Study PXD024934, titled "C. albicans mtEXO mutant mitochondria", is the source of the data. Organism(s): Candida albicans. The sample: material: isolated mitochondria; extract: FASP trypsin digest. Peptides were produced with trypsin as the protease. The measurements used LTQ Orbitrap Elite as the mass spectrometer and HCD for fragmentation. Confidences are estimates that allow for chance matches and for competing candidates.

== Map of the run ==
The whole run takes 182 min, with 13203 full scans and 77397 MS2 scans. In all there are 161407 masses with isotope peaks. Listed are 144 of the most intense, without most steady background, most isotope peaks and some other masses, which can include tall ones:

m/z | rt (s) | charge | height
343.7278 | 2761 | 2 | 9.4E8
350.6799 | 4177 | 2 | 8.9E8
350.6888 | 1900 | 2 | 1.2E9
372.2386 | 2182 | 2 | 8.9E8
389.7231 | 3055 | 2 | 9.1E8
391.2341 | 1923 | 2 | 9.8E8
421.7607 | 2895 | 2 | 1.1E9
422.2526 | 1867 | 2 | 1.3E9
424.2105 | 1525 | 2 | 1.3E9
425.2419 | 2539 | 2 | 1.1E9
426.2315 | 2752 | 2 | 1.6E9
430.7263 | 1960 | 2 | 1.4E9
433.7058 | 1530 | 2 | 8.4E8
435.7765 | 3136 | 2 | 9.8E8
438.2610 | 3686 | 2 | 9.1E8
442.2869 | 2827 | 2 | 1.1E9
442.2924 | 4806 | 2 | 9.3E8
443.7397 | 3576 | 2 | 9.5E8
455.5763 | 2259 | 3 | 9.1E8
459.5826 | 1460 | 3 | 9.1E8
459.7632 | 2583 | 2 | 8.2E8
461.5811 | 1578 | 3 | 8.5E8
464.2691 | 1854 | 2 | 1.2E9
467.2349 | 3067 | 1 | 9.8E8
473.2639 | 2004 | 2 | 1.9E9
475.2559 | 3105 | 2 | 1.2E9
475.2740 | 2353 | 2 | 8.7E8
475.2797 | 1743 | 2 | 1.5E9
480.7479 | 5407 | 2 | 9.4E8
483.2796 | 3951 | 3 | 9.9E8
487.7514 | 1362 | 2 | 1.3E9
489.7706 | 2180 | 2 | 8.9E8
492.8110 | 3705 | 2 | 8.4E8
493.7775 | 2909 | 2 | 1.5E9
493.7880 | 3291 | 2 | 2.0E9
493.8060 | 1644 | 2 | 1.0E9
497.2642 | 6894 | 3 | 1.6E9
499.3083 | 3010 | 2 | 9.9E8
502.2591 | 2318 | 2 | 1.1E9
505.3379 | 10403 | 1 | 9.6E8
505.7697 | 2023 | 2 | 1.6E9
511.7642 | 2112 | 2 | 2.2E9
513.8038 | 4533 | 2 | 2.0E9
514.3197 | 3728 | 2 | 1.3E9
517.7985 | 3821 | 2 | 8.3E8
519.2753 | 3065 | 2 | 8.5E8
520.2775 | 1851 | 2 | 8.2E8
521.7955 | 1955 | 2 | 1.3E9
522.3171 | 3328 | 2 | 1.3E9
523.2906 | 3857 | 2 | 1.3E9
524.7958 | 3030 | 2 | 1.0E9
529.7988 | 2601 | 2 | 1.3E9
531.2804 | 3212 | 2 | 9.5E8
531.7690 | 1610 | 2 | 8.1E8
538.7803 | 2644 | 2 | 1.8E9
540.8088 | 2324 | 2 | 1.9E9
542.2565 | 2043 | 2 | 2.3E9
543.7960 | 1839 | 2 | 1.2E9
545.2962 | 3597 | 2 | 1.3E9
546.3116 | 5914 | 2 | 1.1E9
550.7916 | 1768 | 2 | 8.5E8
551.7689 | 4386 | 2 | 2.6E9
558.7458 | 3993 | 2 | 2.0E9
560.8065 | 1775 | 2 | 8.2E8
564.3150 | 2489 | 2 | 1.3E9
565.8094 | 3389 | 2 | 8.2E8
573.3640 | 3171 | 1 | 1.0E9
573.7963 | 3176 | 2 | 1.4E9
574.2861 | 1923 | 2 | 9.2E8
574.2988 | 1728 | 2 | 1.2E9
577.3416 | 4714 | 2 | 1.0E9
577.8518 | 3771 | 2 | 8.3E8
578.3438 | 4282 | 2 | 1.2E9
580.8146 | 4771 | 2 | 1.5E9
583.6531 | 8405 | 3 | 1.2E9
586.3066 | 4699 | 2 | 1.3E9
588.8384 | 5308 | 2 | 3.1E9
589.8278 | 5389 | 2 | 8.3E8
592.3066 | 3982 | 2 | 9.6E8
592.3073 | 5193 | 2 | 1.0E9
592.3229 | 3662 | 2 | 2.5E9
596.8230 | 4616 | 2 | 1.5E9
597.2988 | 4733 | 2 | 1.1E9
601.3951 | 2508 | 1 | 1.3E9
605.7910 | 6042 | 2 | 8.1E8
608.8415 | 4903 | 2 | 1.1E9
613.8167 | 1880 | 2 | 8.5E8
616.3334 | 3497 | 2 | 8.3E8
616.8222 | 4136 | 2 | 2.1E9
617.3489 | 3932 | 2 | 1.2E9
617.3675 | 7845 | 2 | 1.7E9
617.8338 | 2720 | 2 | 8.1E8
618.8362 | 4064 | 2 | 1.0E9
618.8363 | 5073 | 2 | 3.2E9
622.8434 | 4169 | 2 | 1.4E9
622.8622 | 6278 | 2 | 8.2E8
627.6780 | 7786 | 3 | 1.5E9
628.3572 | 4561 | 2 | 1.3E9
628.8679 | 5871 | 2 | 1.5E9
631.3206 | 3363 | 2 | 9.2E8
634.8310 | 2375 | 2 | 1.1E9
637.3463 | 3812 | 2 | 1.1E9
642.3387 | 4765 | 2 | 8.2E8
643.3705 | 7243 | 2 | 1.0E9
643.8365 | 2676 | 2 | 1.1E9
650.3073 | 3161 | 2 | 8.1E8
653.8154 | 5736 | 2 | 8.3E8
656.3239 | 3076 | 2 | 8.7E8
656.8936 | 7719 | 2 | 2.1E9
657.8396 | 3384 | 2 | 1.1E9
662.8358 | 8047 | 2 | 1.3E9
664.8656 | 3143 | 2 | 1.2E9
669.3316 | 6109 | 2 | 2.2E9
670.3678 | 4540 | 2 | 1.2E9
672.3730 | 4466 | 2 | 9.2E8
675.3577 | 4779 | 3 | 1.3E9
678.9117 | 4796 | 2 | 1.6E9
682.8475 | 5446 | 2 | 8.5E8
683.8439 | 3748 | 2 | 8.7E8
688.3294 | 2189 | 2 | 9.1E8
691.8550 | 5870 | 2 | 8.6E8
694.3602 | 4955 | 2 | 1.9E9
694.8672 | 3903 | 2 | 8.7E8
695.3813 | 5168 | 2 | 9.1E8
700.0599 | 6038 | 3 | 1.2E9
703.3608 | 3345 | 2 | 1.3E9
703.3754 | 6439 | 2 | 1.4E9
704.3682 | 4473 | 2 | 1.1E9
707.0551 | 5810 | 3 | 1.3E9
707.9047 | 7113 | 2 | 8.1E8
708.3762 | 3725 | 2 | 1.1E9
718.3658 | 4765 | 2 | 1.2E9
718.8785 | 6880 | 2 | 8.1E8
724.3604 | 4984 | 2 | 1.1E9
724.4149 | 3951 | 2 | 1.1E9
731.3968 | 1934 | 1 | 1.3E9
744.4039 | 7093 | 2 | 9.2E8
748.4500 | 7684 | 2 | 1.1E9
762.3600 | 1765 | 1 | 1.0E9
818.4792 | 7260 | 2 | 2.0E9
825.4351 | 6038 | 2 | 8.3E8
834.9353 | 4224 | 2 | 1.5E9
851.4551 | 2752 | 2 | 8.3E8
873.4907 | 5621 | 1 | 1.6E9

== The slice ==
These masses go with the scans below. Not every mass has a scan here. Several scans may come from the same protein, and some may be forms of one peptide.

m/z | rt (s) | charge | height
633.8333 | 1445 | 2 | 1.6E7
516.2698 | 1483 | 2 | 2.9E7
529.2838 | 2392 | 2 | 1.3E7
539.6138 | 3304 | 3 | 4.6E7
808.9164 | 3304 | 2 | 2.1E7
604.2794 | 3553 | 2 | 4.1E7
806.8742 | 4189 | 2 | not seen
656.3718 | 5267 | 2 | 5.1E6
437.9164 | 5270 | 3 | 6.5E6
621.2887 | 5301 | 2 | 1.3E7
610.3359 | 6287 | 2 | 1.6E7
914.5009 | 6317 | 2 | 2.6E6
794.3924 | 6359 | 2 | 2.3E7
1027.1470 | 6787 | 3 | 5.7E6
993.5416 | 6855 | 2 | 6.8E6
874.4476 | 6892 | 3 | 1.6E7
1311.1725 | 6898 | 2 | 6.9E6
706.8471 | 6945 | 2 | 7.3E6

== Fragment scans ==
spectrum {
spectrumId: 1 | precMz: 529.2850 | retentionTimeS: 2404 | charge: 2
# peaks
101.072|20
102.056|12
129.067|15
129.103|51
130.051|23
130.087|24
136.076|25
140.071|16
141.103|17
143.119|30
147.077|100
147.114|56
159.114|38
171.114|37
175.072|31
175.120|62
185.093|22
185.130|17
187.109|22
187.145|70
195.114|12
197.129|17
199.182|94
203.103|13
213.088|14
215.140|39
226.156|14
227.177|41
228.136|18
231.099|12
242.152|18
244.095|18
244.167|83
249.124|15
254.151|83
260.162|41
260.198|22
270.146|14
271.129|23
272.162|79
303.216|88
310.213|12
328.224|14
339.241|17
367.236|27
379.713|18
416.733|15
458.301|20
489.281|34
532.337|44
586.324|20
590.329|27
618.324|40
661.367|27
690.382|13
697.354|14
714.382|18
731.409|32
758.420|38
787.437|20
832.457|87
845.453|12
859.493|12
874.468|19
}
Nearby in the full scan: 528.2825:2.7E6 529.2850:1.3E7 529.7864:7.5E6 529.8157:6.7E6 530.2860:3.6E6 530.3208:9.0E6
Hits:
- ETIQDQVPK | very likely
Peak annotations:
mz,ion
244.167,y(2)
147.114,y(1)
129.103,y(1)-H2O
130.087,y(1)-NH3
101.072,Imm-Q
586.324,y(5)
714.382,y(6)
213.088,b(2)-H2O
226.156,y(2)-H2O
697.354,y(6)-NH3
203.103,a(2)
231.099,b(2)
102.056,a(1)
Another precursor seems to contribute: LLTLEADKR (2+, m/z 529.82): y(1) 175.120, b(2) 227.177, y(2) 303.216, b(3) 328.224, y(4) 489.281, y(5) 618.324, y(6) 731.409, y(7) 832.457

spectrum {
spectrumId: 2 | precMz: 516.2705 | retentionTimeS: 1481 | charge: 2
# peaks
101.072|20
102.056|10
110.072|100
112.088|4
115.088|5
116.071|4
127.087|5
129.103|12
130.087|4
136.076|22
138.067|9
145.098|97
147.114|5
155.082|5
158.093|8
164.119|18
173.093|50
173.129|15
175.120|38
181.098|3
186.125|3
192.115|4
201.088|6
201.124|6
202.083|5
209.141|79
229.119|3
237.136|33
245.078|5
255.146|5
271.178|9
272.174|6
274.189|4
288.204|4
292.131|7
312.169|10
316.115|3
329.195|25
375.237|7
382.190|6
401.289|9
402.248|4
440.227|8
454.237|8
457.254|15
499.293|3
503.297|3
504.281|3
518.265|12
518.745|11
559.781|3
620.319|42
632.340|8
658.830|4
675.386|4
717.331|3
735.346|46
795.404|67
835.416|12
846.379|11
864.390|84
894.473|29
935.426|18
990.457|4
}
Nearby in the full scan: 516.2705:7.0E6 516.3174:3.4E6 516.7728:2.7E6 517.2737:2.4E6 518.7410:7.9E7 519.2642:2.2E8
Hits:
- HVYQESLR | near certain
Peak annotations:
mz,ion
110.072,Imm-H
209.141,a(2)
795.404,y(6)
175.120,y(1)
237.136,b(2)
894.473,y(7)
136.076,Imm-Y
101.072,Imm-Q
102.056,Imm-E
271.178,y(2)-NH3
158.093,y(1)-NH3
632.340,y(5)
375.237,y(3)
382.190,b(3)-H2O
288.204,y(2)
112.088,Imm-R-NH3
504.281,y(4)

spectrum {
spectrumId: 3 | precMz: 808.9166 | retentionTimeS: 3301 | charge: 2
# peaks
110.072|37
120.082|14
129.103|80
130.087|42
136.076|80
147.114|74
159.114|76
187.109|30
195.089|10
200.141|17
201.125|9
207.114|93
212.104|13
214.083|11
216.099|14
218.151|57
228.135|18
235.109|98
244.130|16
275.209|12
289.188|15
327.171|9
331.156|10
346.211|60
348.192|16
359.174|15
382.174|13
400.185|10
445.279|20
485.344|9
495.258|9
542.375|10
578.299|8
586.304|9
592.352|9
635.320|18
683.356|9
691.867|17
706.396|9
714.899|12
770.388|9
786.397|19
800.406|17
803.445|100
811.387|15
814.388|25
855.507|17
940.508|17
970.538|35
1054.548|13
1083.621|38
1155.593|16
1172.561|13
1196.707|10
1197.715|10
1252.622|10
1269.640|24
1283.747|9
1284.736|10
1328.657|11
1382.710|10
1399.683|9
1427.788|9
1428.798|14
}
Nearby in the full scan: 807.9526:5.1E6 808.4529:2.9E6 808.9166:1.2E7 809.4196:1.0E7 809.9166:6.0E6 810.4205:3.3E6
Hits:
- AYINTNHPNFVGAAK | near certain
Peak annotations:
mz,ion
803.445,y(8)
235.109,b(2)
207.114,a(2)
129.103,y(1)-H2O
136.076,Imm-Y
147.114,y(1)
346.211,y(4)
218.151,y(2)
130.087,y(1)-NH3
110.072,Imm-H
814.388,b(7)
1269.640,y(12)
445.279,y(5)
786.397,a(7)
635.320,y(12)(2+)
228.135,int(IN)
691.867,y(13)(2+)
940.508,y(9)
800.406,precursor-NH3(2+)
200.141,y(2)-H2O
1155.593,y(11)
348.192,b(3)
359.174,int(PNF)
289.188,y(3)
120.082,Imm-F
216.099,int(NT)
212.104,int(PN)
1054.548,y(10)
1172.561,b(10)
1328.657,b(12)
1382.710,y(13)
1252.622,y(12)-NH3
683.356,y(13)-NH3(2+)
706.396,y(7)
201.125,y(2)-NH3
592.352,y(6)
1399.683,b(13)
586.304,int(PNFVGA)
578.299,y(11)(2+)

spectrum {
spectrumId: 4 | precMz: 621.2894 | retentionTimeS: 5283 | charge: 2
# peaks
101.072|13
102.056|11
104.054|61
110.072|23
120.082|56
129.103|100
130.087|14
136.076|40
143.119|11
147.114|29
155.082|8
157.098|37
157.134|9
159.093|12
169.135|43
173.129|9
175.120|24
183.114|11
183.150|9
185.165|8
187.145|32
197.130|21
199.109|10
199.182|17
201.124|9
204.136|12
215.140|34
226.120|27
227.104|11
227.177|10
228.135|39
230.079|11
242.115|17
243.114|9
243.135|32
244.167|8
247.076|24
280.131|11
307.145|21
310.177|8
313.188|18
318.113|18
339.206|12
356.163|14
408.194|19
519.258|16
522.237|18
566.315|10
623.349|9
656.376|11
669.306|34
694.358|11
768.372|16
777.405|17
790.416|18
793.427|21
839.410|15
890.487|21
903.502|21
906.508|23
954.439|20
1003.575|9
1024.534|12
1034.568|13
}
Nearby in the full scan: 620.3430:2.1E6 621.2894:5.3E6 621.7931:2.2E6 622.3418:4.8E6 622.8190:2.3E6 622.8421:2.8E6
Hits:
- GVMDAVFNTC(+57.02)K | near certain
Peak annotations:
mz,ion
129.103,a(2)
104.054,Imm-M
120.082,Imm-F
157.098,b(2)
669.306,y(5)
147.114,y(1)
307.145,y(2)
954.439,y(8)
408.194,y(3)
318.113,int(MDA)
522.237,y(4)
768.372,y(6)
839.410,y(7)
130.087,y(1)-NH3

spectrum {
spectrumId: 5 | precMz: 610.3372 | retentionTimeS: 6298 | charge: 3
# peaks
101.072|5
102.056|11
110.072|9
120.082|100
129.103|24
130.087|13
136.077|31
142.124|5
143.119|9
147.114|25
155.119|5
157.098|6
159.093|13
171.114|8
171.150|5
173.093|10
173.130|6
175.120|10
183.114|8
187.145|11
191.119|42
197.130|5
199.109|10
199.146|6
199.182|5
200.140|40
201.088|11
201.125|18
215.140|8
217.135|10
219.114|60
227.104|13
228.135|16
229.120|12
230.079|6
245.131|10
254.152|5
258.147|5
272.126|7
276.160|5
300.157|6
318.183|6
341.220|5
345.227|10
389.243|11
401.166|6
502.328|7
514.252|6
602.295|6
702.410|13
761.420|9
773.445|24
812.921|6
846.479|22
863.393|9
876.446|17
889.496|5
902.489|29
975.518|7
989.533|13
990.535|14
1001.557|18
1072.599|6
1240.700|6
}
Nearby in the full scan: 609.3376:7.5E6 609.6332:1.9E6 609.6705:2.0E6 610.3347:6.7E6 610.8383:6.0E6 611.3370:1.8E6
Hits:
- ITGAGWGGSIVHLTTLDK with an M+3 precursor | toss-up
Peak annotations:
mz,ion
147.114,y(1)
129.103,y(1)-H2O
159.093,Imm-W
130.087,y(1)-NH3
187.145,a(2)
110.072,Imm-H
215.140,b(2)
1240.700,y(12)
254.152,b(3)-H2O
197.130,b(2)-H2O

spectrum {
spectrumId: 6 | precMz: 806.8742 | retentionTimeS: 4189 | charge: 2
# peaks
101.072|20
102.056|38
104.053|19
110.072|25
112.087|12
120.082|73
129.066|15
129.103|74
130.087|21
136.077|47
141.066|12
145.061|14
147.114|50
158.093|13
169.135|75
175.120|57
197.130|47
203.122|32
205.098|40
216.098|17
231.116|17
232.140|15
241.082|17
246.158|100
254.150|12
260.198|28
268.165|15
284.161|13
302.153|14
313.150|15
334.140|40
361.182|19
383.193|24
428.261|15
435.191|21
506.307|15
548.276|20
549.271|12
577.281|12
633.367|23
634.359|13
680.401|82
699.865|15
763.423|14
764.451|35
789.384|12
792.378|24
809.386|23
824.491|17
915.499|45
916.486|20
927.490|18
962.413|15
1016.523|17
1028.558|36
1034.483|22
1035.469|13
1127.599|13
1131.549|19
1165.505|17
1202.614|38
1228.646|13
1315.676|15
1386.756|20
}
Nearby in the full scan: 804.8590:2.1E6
Hits:
- FGELMNQSQSDLDK with an M+1 precursor | near certain
Peak annotations:
mz,ion
129.103,y(1)-H2O
120.082,Imm-F
147.114,y(1)
205.098,b(2)
334.140,b(3)
102.056,Imm-E
792.378,y(7)
1034.483,y(9)
130.087,y(1)-NH3
101.072,Imm-Q
104.053,Imm-M
1165.505,y(10)
1035.469,b(9)
577.281,y(5)

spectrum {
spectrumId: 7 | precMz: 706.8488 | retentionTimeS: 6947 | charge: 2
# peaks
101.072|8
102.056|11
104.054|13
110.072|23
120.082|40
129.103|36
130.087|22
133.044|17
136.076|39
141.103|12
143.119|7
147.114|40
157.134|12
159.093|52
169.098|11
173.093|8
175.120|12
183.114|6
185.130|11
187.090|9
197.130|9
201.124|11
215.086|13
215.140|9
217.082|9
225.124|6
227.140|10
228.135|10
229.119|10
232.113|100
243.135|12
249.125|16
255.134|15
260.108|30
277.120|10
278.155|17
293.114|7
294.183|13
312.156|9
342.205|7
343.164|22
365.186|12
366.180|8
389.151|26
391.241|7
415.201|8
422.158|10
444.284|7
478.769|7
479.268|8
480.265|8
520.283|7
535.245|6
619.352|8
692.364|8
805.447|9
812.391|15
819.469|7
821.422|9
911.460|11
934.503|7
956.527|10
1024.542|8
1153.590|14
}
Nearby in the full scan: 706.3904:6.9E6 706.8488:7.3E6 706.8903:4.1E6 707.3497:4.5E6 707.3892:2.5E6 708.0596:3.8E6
Hits:
- C(+57.02)VELVYEELMK | near certain
Peak annotations:
mz,ion
232.113,a(2)
147.114,y(1)
136.076,Imm-Y
129.103,y(1)-H2O
260.108,b(2)
389.151,b(3)
130.087,y(1)-NH3
278.155,y(2)
133.044,a(1)
812.391,y(6)
1153.590,y(9)
104.054,Imm-M
911.460,y(7)
102.056,Imm-E
422.158,int(YEE)
1024.542,y(8)
342.205,int(VEL)
391.241,y(3)
520.283,y(4)
535.245,int(YEEL)

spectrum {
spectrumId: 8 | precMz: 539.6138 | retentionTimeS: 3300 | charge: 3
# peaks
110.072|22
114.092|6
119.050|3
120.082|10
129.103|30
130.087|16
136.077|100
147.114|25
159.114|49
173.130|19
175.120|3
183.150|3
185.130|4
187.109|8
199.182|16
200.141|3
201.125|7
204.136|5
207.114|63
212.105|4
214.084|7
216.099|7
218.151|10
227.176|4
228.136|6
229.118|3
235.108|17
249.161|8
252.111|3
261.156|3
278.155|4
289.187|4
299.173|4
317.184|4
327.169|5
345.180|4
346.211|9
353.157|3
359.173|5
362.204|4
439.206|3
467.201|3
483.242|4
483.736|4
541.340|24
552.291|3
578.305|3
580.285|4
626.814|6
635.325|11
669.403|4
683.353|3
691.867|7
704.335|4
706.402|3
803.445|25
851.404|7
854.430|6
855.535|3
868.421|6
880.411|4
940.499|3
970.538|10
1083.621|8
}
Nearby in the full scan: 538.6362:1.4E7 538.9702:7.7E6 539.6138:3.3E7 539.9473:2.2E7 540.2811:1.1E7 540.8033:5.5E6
Same neutral mass as scan 3, in a different charge state and at about the same time. Recurring here: that scan's y(2), y(3), y(4), y(8), y(9), y(11)(2+), y(12)(2+) and y(13)(2+).
Hits:
- AYINTNHPNFVGAAK | near certain
Peak annotations:
mz,ion
136.077,Imm-Y
207.114,a(2)
129.103,y(1)-H2O
147.114,y(1)
803.445,y(8)
110.072,Imm-H
235.108,b(2)
130.087,y(1)-NH3
635.325,y(12)(2+)
218.151,y(2)
120.082,Imm-F
346.211,y(4)
691.867,y(13)(2+)
216.099,int(NT)
201.125,y(2)-NH3
228.136,int(IN)
626.814,y(12)-NH3(2+)
359.173,int(PNF)
289.187,y(3)
212.105,int(PN)
299.173,int(VGAA)
252.111,int(NH)
467.201,int(NTNH)
578.305,y(11)(2+)
940.499,y(9)
200.141,y(2)-H2O
353.157,int(TNH)
683.353,y(13)-NH3(2+)

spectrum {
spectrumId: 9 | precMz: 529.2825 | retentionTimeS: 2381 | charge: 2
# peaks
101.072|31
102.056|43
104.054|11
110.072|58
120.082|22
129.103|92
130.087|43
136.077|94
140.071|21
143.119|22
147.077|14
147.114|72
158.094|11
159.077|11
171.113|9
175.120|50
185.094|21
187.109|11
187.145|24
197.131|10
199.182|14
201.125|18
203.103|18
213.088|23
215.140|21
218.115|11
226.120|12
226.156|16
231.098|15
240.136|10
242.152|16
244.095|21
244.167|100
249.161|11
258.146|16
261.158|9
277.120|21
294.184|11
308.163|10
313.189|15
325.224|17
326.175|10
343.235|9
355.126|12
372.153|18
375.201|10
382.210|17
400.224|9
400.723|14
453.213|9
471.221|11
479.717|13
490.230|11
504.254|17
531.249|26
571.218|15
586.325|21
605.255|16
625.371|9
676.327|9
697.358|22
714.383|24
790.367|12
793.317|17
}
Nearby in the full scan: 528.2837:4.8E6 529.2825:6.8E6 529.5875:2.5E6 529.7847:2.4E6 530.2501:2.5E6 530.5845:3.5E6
Same precursor as scan 1 and at about the same time. The peaks in common include scan 1's b(2), y(1), y(2), y(5) and y(6).
Hits:
- ETIQDQVPK | near certain
Peak annotations:
mz,ion
244.167,y(2)
129.103,y(1)-H2O
147.114,y(1)
130.087,y(1)-NH3
102.056,a(1)
101.072,Imm-Q
714.383,y(6)
213.088,b(2)-H2O
697.358,y(6)-NH3
586.325,y(5)
203.103,a(2)
372.153,int(QDQ)
325.224,y(3)-H2O
226.156,y(2)-H2O
231.098,b(2)
471.221,int(QDQV)
326.175,b(3)-H2O
343.235,y(3)

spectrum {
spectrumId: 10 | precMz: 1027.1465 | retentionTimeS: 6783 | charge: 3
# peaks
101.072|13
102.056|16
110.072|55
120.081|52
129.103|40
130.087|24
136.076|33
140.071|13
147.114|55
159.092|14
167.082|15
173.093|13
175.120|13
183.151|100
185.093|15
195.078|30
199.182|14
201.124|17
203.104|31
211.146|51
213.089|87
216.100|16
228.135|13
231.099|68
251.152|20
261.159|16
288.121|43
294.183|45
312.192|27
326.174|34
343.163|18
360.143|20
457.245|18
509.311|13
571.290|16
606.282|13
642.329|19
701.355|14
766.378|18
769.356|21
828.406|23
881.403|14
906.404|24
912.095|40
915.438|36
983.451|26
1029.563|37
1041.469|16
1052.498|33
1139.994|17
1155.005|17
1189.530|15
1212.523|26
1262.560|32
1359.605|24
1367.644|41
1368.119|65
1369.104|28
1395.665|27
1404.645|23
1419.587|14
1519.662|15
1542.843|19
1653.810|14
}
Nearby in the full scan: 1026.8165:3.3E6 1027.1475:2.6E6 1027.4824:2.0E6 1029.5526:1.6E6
Hits:
- ETIPLTNNNDGFEIDSQHHSWANYFK with an M+2 precursor | likely
- ETIPLTN(+0.98)NNDGFEIDSQHHSWANYFK with an M+1 precursor | long shot
Peak annotations, assuming the first:
mz,ion
183.151,int(IP-CO)
213.089,b(2)-H2O
231.099,b(2)
110.072,Imm-H
147.114,y(1)
120.081,Imm-F
211.146,int(IP)
294.183,y(2)
1367.644,y(23)(2+)
129.103,y(1)-H2O
915.438,y(7)
326.174,b(3)-H2O
1052.498,y(8)
136.076,Imm-Y
1262.560,y(21)(2+)
203.104,a(2)
312.192,int(TIP)
983.451,y(16)(2+)
130.087,y(1)-NH3
1404.645,y(11)
828.406,y(6)
642.329,y(5)
457.245,y(3)
1155.005,y(19)(2+)
216.100,int(TN)
102.056,a(1)
571.290,y(4)
1519.662,y(12)
881.403,y(14)(2+)
159.092,Imm-W
101.072,Imm-Q

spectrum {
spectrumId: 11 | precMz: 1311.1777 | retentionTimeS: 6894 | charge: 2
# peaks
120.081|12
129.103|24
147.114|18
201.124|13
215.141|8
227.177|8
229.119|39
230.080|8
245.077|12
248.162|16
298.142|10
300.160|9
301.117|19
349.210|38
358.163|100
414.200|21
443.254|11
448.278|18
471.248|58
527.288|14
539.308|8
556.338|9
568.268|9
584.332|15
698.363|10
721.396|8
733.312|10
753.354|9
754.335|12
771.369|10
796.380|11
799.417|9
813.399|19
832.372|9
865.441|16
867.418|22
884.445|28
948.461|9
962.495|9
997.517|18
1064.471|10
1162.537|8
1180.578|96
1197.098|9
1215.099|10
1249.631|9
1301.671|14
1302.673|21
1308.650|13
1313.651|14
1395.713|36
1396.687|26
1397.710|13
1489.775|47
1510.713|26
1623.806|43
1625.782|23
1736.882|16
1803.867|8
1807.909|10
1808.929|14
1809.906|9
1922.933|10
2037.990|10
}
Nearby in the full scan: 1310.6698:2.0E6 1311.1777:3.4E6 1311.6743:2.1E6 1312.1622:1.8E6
Hits:
- LDELLNDAIIDSKPSMGSC(+57.02)IVTTK with an M+1 precursor | near certain
Peak annotations:
mz,ion
358.163,b(3)
1180.578,y(11)
471.248,b(4)
1623.806,y(15)
229.119,b(2)
349.210,y(3)
1395.713,y(13)
884.445,b(8)
1510.713,y(14)
129.103,y(1)-H2O
867.418,b(8)-NH3
414.200,int(LNDA)
301.117,int(NDA)
813.399,b(7)
147.114,y(1)
997.517,b(9)
448.278,y(4)
248.162,y(2)
1736.882,y(16)
865.441,y(8)
584.332,b(5)
1301.671,precursor-H2O(2+)
201.124,a(2)
1308.650,y(12)
245.077,int(DE)
796.380,b(7)-NH3
443.254,a(4)
1922.933,y(18)
698.363,b(6)
1807.909,y(17)
556.338,a(5)
1162.537,y(11)-H2O
227.177,int(LL)
230.080,int(ND)
721.396,y(6)

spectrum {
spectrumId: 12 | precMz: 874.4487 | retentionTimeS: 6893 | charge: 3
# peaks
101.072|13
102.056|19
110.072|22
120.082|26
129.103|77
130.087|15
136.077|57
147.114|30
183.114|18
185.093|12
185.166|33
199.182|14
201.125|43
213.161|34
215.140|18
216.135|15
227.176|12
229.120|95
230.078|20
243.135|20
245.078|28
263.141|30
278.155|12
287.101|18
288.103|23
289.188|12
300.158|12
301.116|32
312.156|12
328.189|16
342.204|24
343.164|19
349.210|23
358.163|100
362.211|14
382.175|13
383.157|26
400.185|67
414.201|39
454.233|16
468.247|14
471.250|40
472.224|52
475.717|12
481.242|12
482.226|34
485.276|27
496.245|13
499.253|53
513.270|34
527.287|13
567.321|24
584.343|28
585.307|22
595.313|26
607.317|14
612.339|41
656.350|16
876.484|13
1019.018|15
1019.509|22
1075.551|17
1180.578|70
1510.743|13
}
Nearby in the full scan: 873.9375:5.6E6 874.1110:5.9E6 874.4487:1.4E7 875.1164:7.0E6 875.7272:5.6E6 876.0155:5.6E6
Hits:
- LDELLNDAIIDSKPSMGSC(+57.02)IVTTK with an M+1 precursor | very likely
Peak annotations:
mz,ion
358.163,b(3)
229.120,b(2)
129.103,y(1)-H2O
1180.578,y(11)
201.125,a(2)
471.250,b(4)
414.201,int(LNDA)
301.116,int(NDA)
147.114,y(1)
342.204,int(IID)
349.210,y(3)
102.056,Imm-E
343.164,int(LND)
1075.551,y(20)(2+)
130.087,y(1)-NH3
1019.018,y(19)(2+)
1510.743,y(14)
300.158,int(DAI)

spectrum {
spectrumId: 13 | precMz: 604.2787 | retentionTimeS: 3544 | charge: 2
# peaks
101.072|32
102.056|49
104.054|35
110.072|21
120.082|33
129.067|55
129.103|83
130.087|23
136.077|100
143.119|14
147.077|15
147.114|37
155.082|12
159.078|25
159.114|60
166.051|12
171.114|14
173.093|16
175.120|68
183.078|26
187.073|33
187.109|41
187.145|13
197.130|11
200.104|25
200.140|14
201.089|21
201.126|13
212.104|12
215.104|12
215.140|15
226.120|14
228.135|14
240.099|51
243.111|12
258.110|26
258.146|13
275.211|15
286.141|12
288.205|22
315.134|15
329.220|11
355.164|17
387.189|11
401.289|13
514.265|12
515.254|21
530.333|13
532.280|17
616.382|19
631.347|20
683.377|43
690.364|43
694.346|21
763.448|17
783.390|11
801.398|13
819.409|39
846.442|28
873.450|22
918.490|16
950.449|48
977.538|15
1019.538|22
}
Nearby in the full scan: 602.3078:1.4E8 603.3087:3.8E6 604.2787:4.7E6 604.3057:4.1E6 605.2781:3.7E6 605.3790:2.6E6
Hits:
- EQMEC(+57.02)ELIR | near certain
Peak annotations:
mz,ion
175.120,y(1)
240.099,b(2)-H2O
102.056,a(1)
950.449,y(7)
690.364,y(5)
819.409,y(6)
104.054,Imm-M
101.072,Imm-Q
258.110,b(2)
288.205,y(2)
801.398,y(6)-H2O
401.289,y(3)
530.333,y(4)

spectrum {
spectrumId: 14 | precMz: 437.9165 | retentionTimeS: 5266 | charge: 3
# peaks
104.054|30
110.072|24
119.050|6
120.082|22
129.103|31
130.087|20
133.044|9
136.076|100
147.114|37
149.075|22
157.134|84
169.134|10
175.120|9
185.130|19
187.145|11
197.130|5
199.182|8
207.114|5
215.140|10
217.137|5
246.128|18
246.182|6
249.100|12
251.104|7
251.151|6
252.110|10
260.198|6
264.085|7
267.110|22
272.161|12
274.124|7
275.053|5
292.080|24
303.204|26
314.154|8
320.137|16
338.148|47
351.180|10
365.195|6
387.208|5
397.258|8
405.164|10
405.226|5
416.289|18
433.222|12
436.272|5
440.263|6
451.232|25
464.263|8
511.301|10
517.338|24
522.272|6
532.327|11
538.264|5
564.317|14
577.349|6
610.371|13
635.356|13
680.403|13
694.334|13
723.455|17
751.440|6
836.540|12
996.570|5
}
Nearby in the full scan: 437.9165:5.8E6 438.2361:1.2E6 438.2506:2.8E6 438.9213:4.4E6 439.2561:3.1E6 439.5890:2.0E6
Hits:
- AIMC(+57.02)LLVNHIK | near certain
Peak annotations:
mz,ion
157.134,a(2)
147.114,y(1)
129.103,y(1)-H2O
104.054,Imm-M
110.072,Imm-H
130.087,y(1)-NH3
185.130,b(2)
723.455,y(6)
610.371,y(5)
836.540,y(7)
511.301,y(4)
351.180,int(VNH)
405.164,int(IMC(+57.02))
133.044,Imm-C(cam)
397.258,y(3)
464.263,int(LVNH)
365.195,int(NHI)
260.198,y(2)
996.570,y(8)
387.208,int(C(+57.02)LL)

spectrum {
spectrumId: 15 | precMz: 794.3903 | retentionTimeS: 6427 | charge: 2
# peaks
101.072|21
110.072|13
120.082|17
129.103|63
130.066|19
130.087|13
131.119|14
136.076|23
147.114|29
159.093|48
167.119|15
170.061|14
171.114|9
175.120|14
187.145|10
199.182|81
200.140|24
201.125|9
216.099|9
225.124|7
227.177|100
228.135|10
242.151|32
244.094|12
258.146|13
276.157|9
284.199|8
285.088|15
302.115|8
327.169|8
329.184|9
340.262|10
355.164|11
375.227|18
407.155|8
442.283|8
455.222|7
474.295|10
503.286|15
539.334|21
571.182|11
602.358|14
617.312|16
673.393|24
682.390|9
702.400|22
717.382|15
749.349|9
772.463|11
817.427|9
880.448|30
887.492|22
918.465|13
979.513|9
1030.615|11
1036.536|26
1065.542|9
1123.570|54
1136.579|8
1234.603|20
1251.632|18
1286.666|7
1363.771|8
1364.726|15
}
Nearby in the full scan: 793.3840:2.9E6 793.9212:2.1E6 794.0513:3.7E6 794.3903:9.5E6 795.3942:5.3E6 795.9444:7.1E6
Hits:
- WDGNDIDVGIDQLK | very likely
Peak annotations:
mz,ion
129.103,y(1)-H2O
159.093,Imm-W
147.114,y(1)
673.393,y(6)
887.492,y(8)
101.072,Imm-Q
503.286,y(4)
130.087,y(1)-NH3
772.463,y(7)
571.182,b(5)-NH3
302.115,b(2)
1286.666,y(12)

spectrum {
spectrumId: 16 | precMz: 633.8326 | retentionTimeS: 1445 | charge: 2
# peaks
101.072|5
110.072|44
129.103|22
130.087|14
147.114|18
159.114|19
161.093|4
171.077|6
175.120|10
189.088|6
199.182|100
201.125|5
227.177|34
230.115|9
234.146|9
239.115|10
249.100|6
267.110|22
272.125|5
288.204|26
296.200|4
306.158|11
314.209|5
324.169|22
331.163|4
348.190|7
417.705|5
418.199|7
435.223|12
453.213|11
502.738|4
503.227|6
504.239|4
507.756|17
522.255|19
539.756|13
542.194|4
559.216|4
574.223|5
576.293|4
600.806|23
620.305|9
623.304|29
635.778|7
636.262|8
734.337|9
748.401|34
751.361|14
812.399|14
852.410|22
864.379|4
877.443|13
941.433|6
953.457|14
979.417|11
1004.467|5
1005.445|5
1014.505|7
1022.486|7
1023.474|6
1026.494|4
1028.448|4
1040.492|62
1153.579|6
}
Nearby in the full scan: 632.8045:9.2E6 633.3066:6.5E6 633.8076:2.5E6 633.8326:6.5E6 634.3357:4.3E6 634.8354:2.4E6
Hits:
- LLSTTQTSSNSK | near certain
Peak annotations:
mz,ion
199.182,a(2)
1040.492,y(10)
227.177,b(2)
623.304,y(6)
852.410,y(8)
129.103,y(1)-H2O
522.255,y(5)
147.114,y(1)
130.087,y(1)-NH3
751.361,y(7)
953.457,y(9)
435.223,y(4)
234.146,y(2)
734.337,y(7)-NH3
230.115,int(TQ)
1022.486,y(10)-H2O
418.199,y(4)-NH3
348.190,y(3)
1023.474,y(10)-NH3
171.077,int(ST-H2O)
189.088,int(ST)
1153.579,y(11)
314.209,b(3)
417.705,y(8)-H2O(2+)
101.072,Imm-Q
201.125,int(LS)
296.200,b(3)-H2O
161.093,int(ST-CO)
331.163,y(3)-NH3

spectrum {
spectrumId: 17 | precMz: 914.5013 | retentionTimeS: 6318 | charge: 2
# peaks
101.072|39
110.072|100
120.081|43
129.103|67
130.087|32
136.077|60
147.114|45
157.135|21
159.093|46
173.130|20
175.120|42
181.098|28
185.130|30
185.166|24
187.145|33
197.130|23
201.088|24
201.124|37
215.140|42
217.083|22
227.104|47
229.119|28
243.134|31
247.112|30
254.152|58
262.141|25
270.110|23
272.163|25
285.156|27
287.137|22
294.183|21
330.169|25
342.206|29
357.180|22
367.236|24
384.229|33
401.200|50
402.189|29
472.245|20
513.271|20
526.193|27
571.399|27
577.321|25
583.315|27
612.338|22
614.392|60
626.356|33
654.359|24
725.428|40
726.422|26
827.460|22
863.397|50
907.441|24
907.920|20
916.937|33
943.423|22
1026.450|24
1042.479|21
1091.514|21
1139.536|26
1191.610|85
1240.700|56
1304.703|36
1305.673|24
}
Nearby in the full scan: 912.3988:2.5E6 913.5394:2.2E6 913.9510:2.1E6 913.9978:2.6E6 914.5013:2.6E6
Hits:
- ITGAGWGGSIVHLTTLDK with an M+2 precursor | very likely
Peak annotations:
mz,ion
110.072,Imm-H
129.103,y(1)-H2O
254.152,b(3)-H2O
1240.700,y(12)
159.093,Imm-W
147.114,y(1)
215.140,b(2)
187.145,a(2)
130.087,y(1)-NH3
272.163,b(3)
262.141,y(2)
330.169,int(TLD)
577.321,y(5)
197.130,b(2)-H2O
612.338,y(12)-NH3(2+)
287.137,int(TGAG)
827.460,y(7)

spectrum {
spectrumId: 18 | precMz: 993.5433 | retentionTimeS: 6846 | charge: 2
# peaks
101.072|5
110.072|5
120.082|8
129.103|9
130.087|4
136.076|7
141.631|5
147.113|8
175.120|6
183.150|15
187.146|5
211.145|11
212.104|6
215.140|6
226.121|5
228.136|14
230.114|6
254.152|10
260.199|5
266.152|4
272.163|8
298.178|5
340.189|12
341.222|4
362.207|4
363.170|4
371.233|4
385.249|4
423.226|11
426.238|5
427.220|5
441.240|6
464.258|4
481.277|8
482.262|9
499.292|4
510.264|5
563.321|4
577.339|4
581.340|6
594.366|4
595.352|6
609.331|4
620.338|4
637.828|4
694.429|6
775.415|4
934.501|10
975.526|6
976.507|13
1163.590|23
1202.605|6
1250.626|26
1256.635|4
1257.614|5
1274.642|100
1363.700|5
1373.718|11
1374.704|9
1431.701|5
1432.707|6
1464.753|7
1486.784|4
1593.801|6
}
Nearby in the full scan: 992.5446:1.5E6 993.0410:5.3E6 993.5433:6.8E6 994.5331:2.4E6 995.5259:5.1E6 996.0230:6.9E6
Hits:
- LNLGTLVPQDSNIGTSSLR with an M+1 precursor | near certain
Peak annotations:
mz,ion
1274.642,y(12)
228.136,b(2)
1373.718,y(13)
934.501,y(9)
254.152,int(LGT-H2O)
482.262,b(5)-NH3
272.163,int(LGT)
481.277,b(5)-H2O
694.429,b(7)-NH3
595.352,b(6)-NH3
175.120,y(1)
1593.801,b(16)-NH3
1257.614,y(12)-NH3
101.072,Imm-Q
385.249,int(LGTL)
1486.784,y(14)
341.222,b(3)
637.828,y(12)(2+)
371.233,int(GTLV)
594.366,b(6)-H2O
620.338,y(6)
563.321,y(5)
1256.635,y(12)-H2O
499.292,b(5)

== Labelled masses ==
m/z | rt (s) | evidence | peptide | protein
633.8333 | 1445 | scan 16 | LLSTTQTSSNSK | GAL1
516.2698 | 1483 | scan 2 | HVYQESLR | GAL1
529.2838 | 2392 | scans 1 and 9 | ETIQDQVPK | DNM1
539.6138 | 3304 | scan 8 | AYINTNHPNFVGAAK | DNM1
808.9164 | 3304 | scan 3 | AYINTNHPNFVGAAK | DNM1
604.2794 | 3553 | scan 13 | EQMEC(+57.02)ELIR | DNM1
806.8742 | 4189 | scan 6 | FGELMNQSQSDLDK with an M+1 precursor | GAL1
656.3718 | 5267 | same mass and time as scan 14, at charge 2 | AIMC(+57.02)LLVNHIK | DNM1
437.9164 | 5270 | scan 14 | AIMC(+57.02)LLVNHIK | DNM1
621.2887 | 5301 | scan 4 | GVMDAVFNTC(+57.02)K | GAL1
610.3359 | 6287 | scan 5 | ITGAGWGGSIVHLTTLDK with an M+3 precursor (uncertain) | GAL1, if the peptide is right
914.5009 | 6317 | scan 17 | ITGAGWGGSIVHLTTLDK with an M+2 precursor | GAL1
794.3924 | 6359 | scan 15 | WDGNDIDVGIDQLK | GAL1
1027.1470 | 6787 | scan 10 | ETIPLTNNNDGFEIDSQHHSWANYFK with an M+2 precursor (uncertain) | GAL1
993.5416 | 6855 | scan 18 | LNLGTLVPQDSNIGTSSLR with an M+1 precursor | GAL1
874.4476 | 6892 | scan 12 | LDELLNDAIIDSKPSMGSC(+57.02)IVTTK with an M+1 precursor | GAL1
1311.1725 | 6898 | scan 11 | LDELLNDAIIDSKPSMGSC(+57.02)IVTTK with an M+1 precursor | GAL1
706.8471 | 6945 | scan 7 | C(+57.02)VELVYEELMK | DNM1

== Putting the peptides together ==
- Scans 1, 3, 7, 8, 9, 13 and 14: 5 peptides of dynamin GTPase (DNM1, A0A1D8PKC9). These scans cover residues 477-487, 539-553, 775-783 and 795-814 of its 866 residues.
- Scans 2, 4, 6, 10, 11, 12, 15, 16, 17 and 18: 9 peptides of Galactokinase (GAL1, P56091). These scans cover residues 97-122, 277-320, 376-383, 390-401, 411-424, 450-467 and 489-512 of its 515 residues. Scan 5 may belong here too.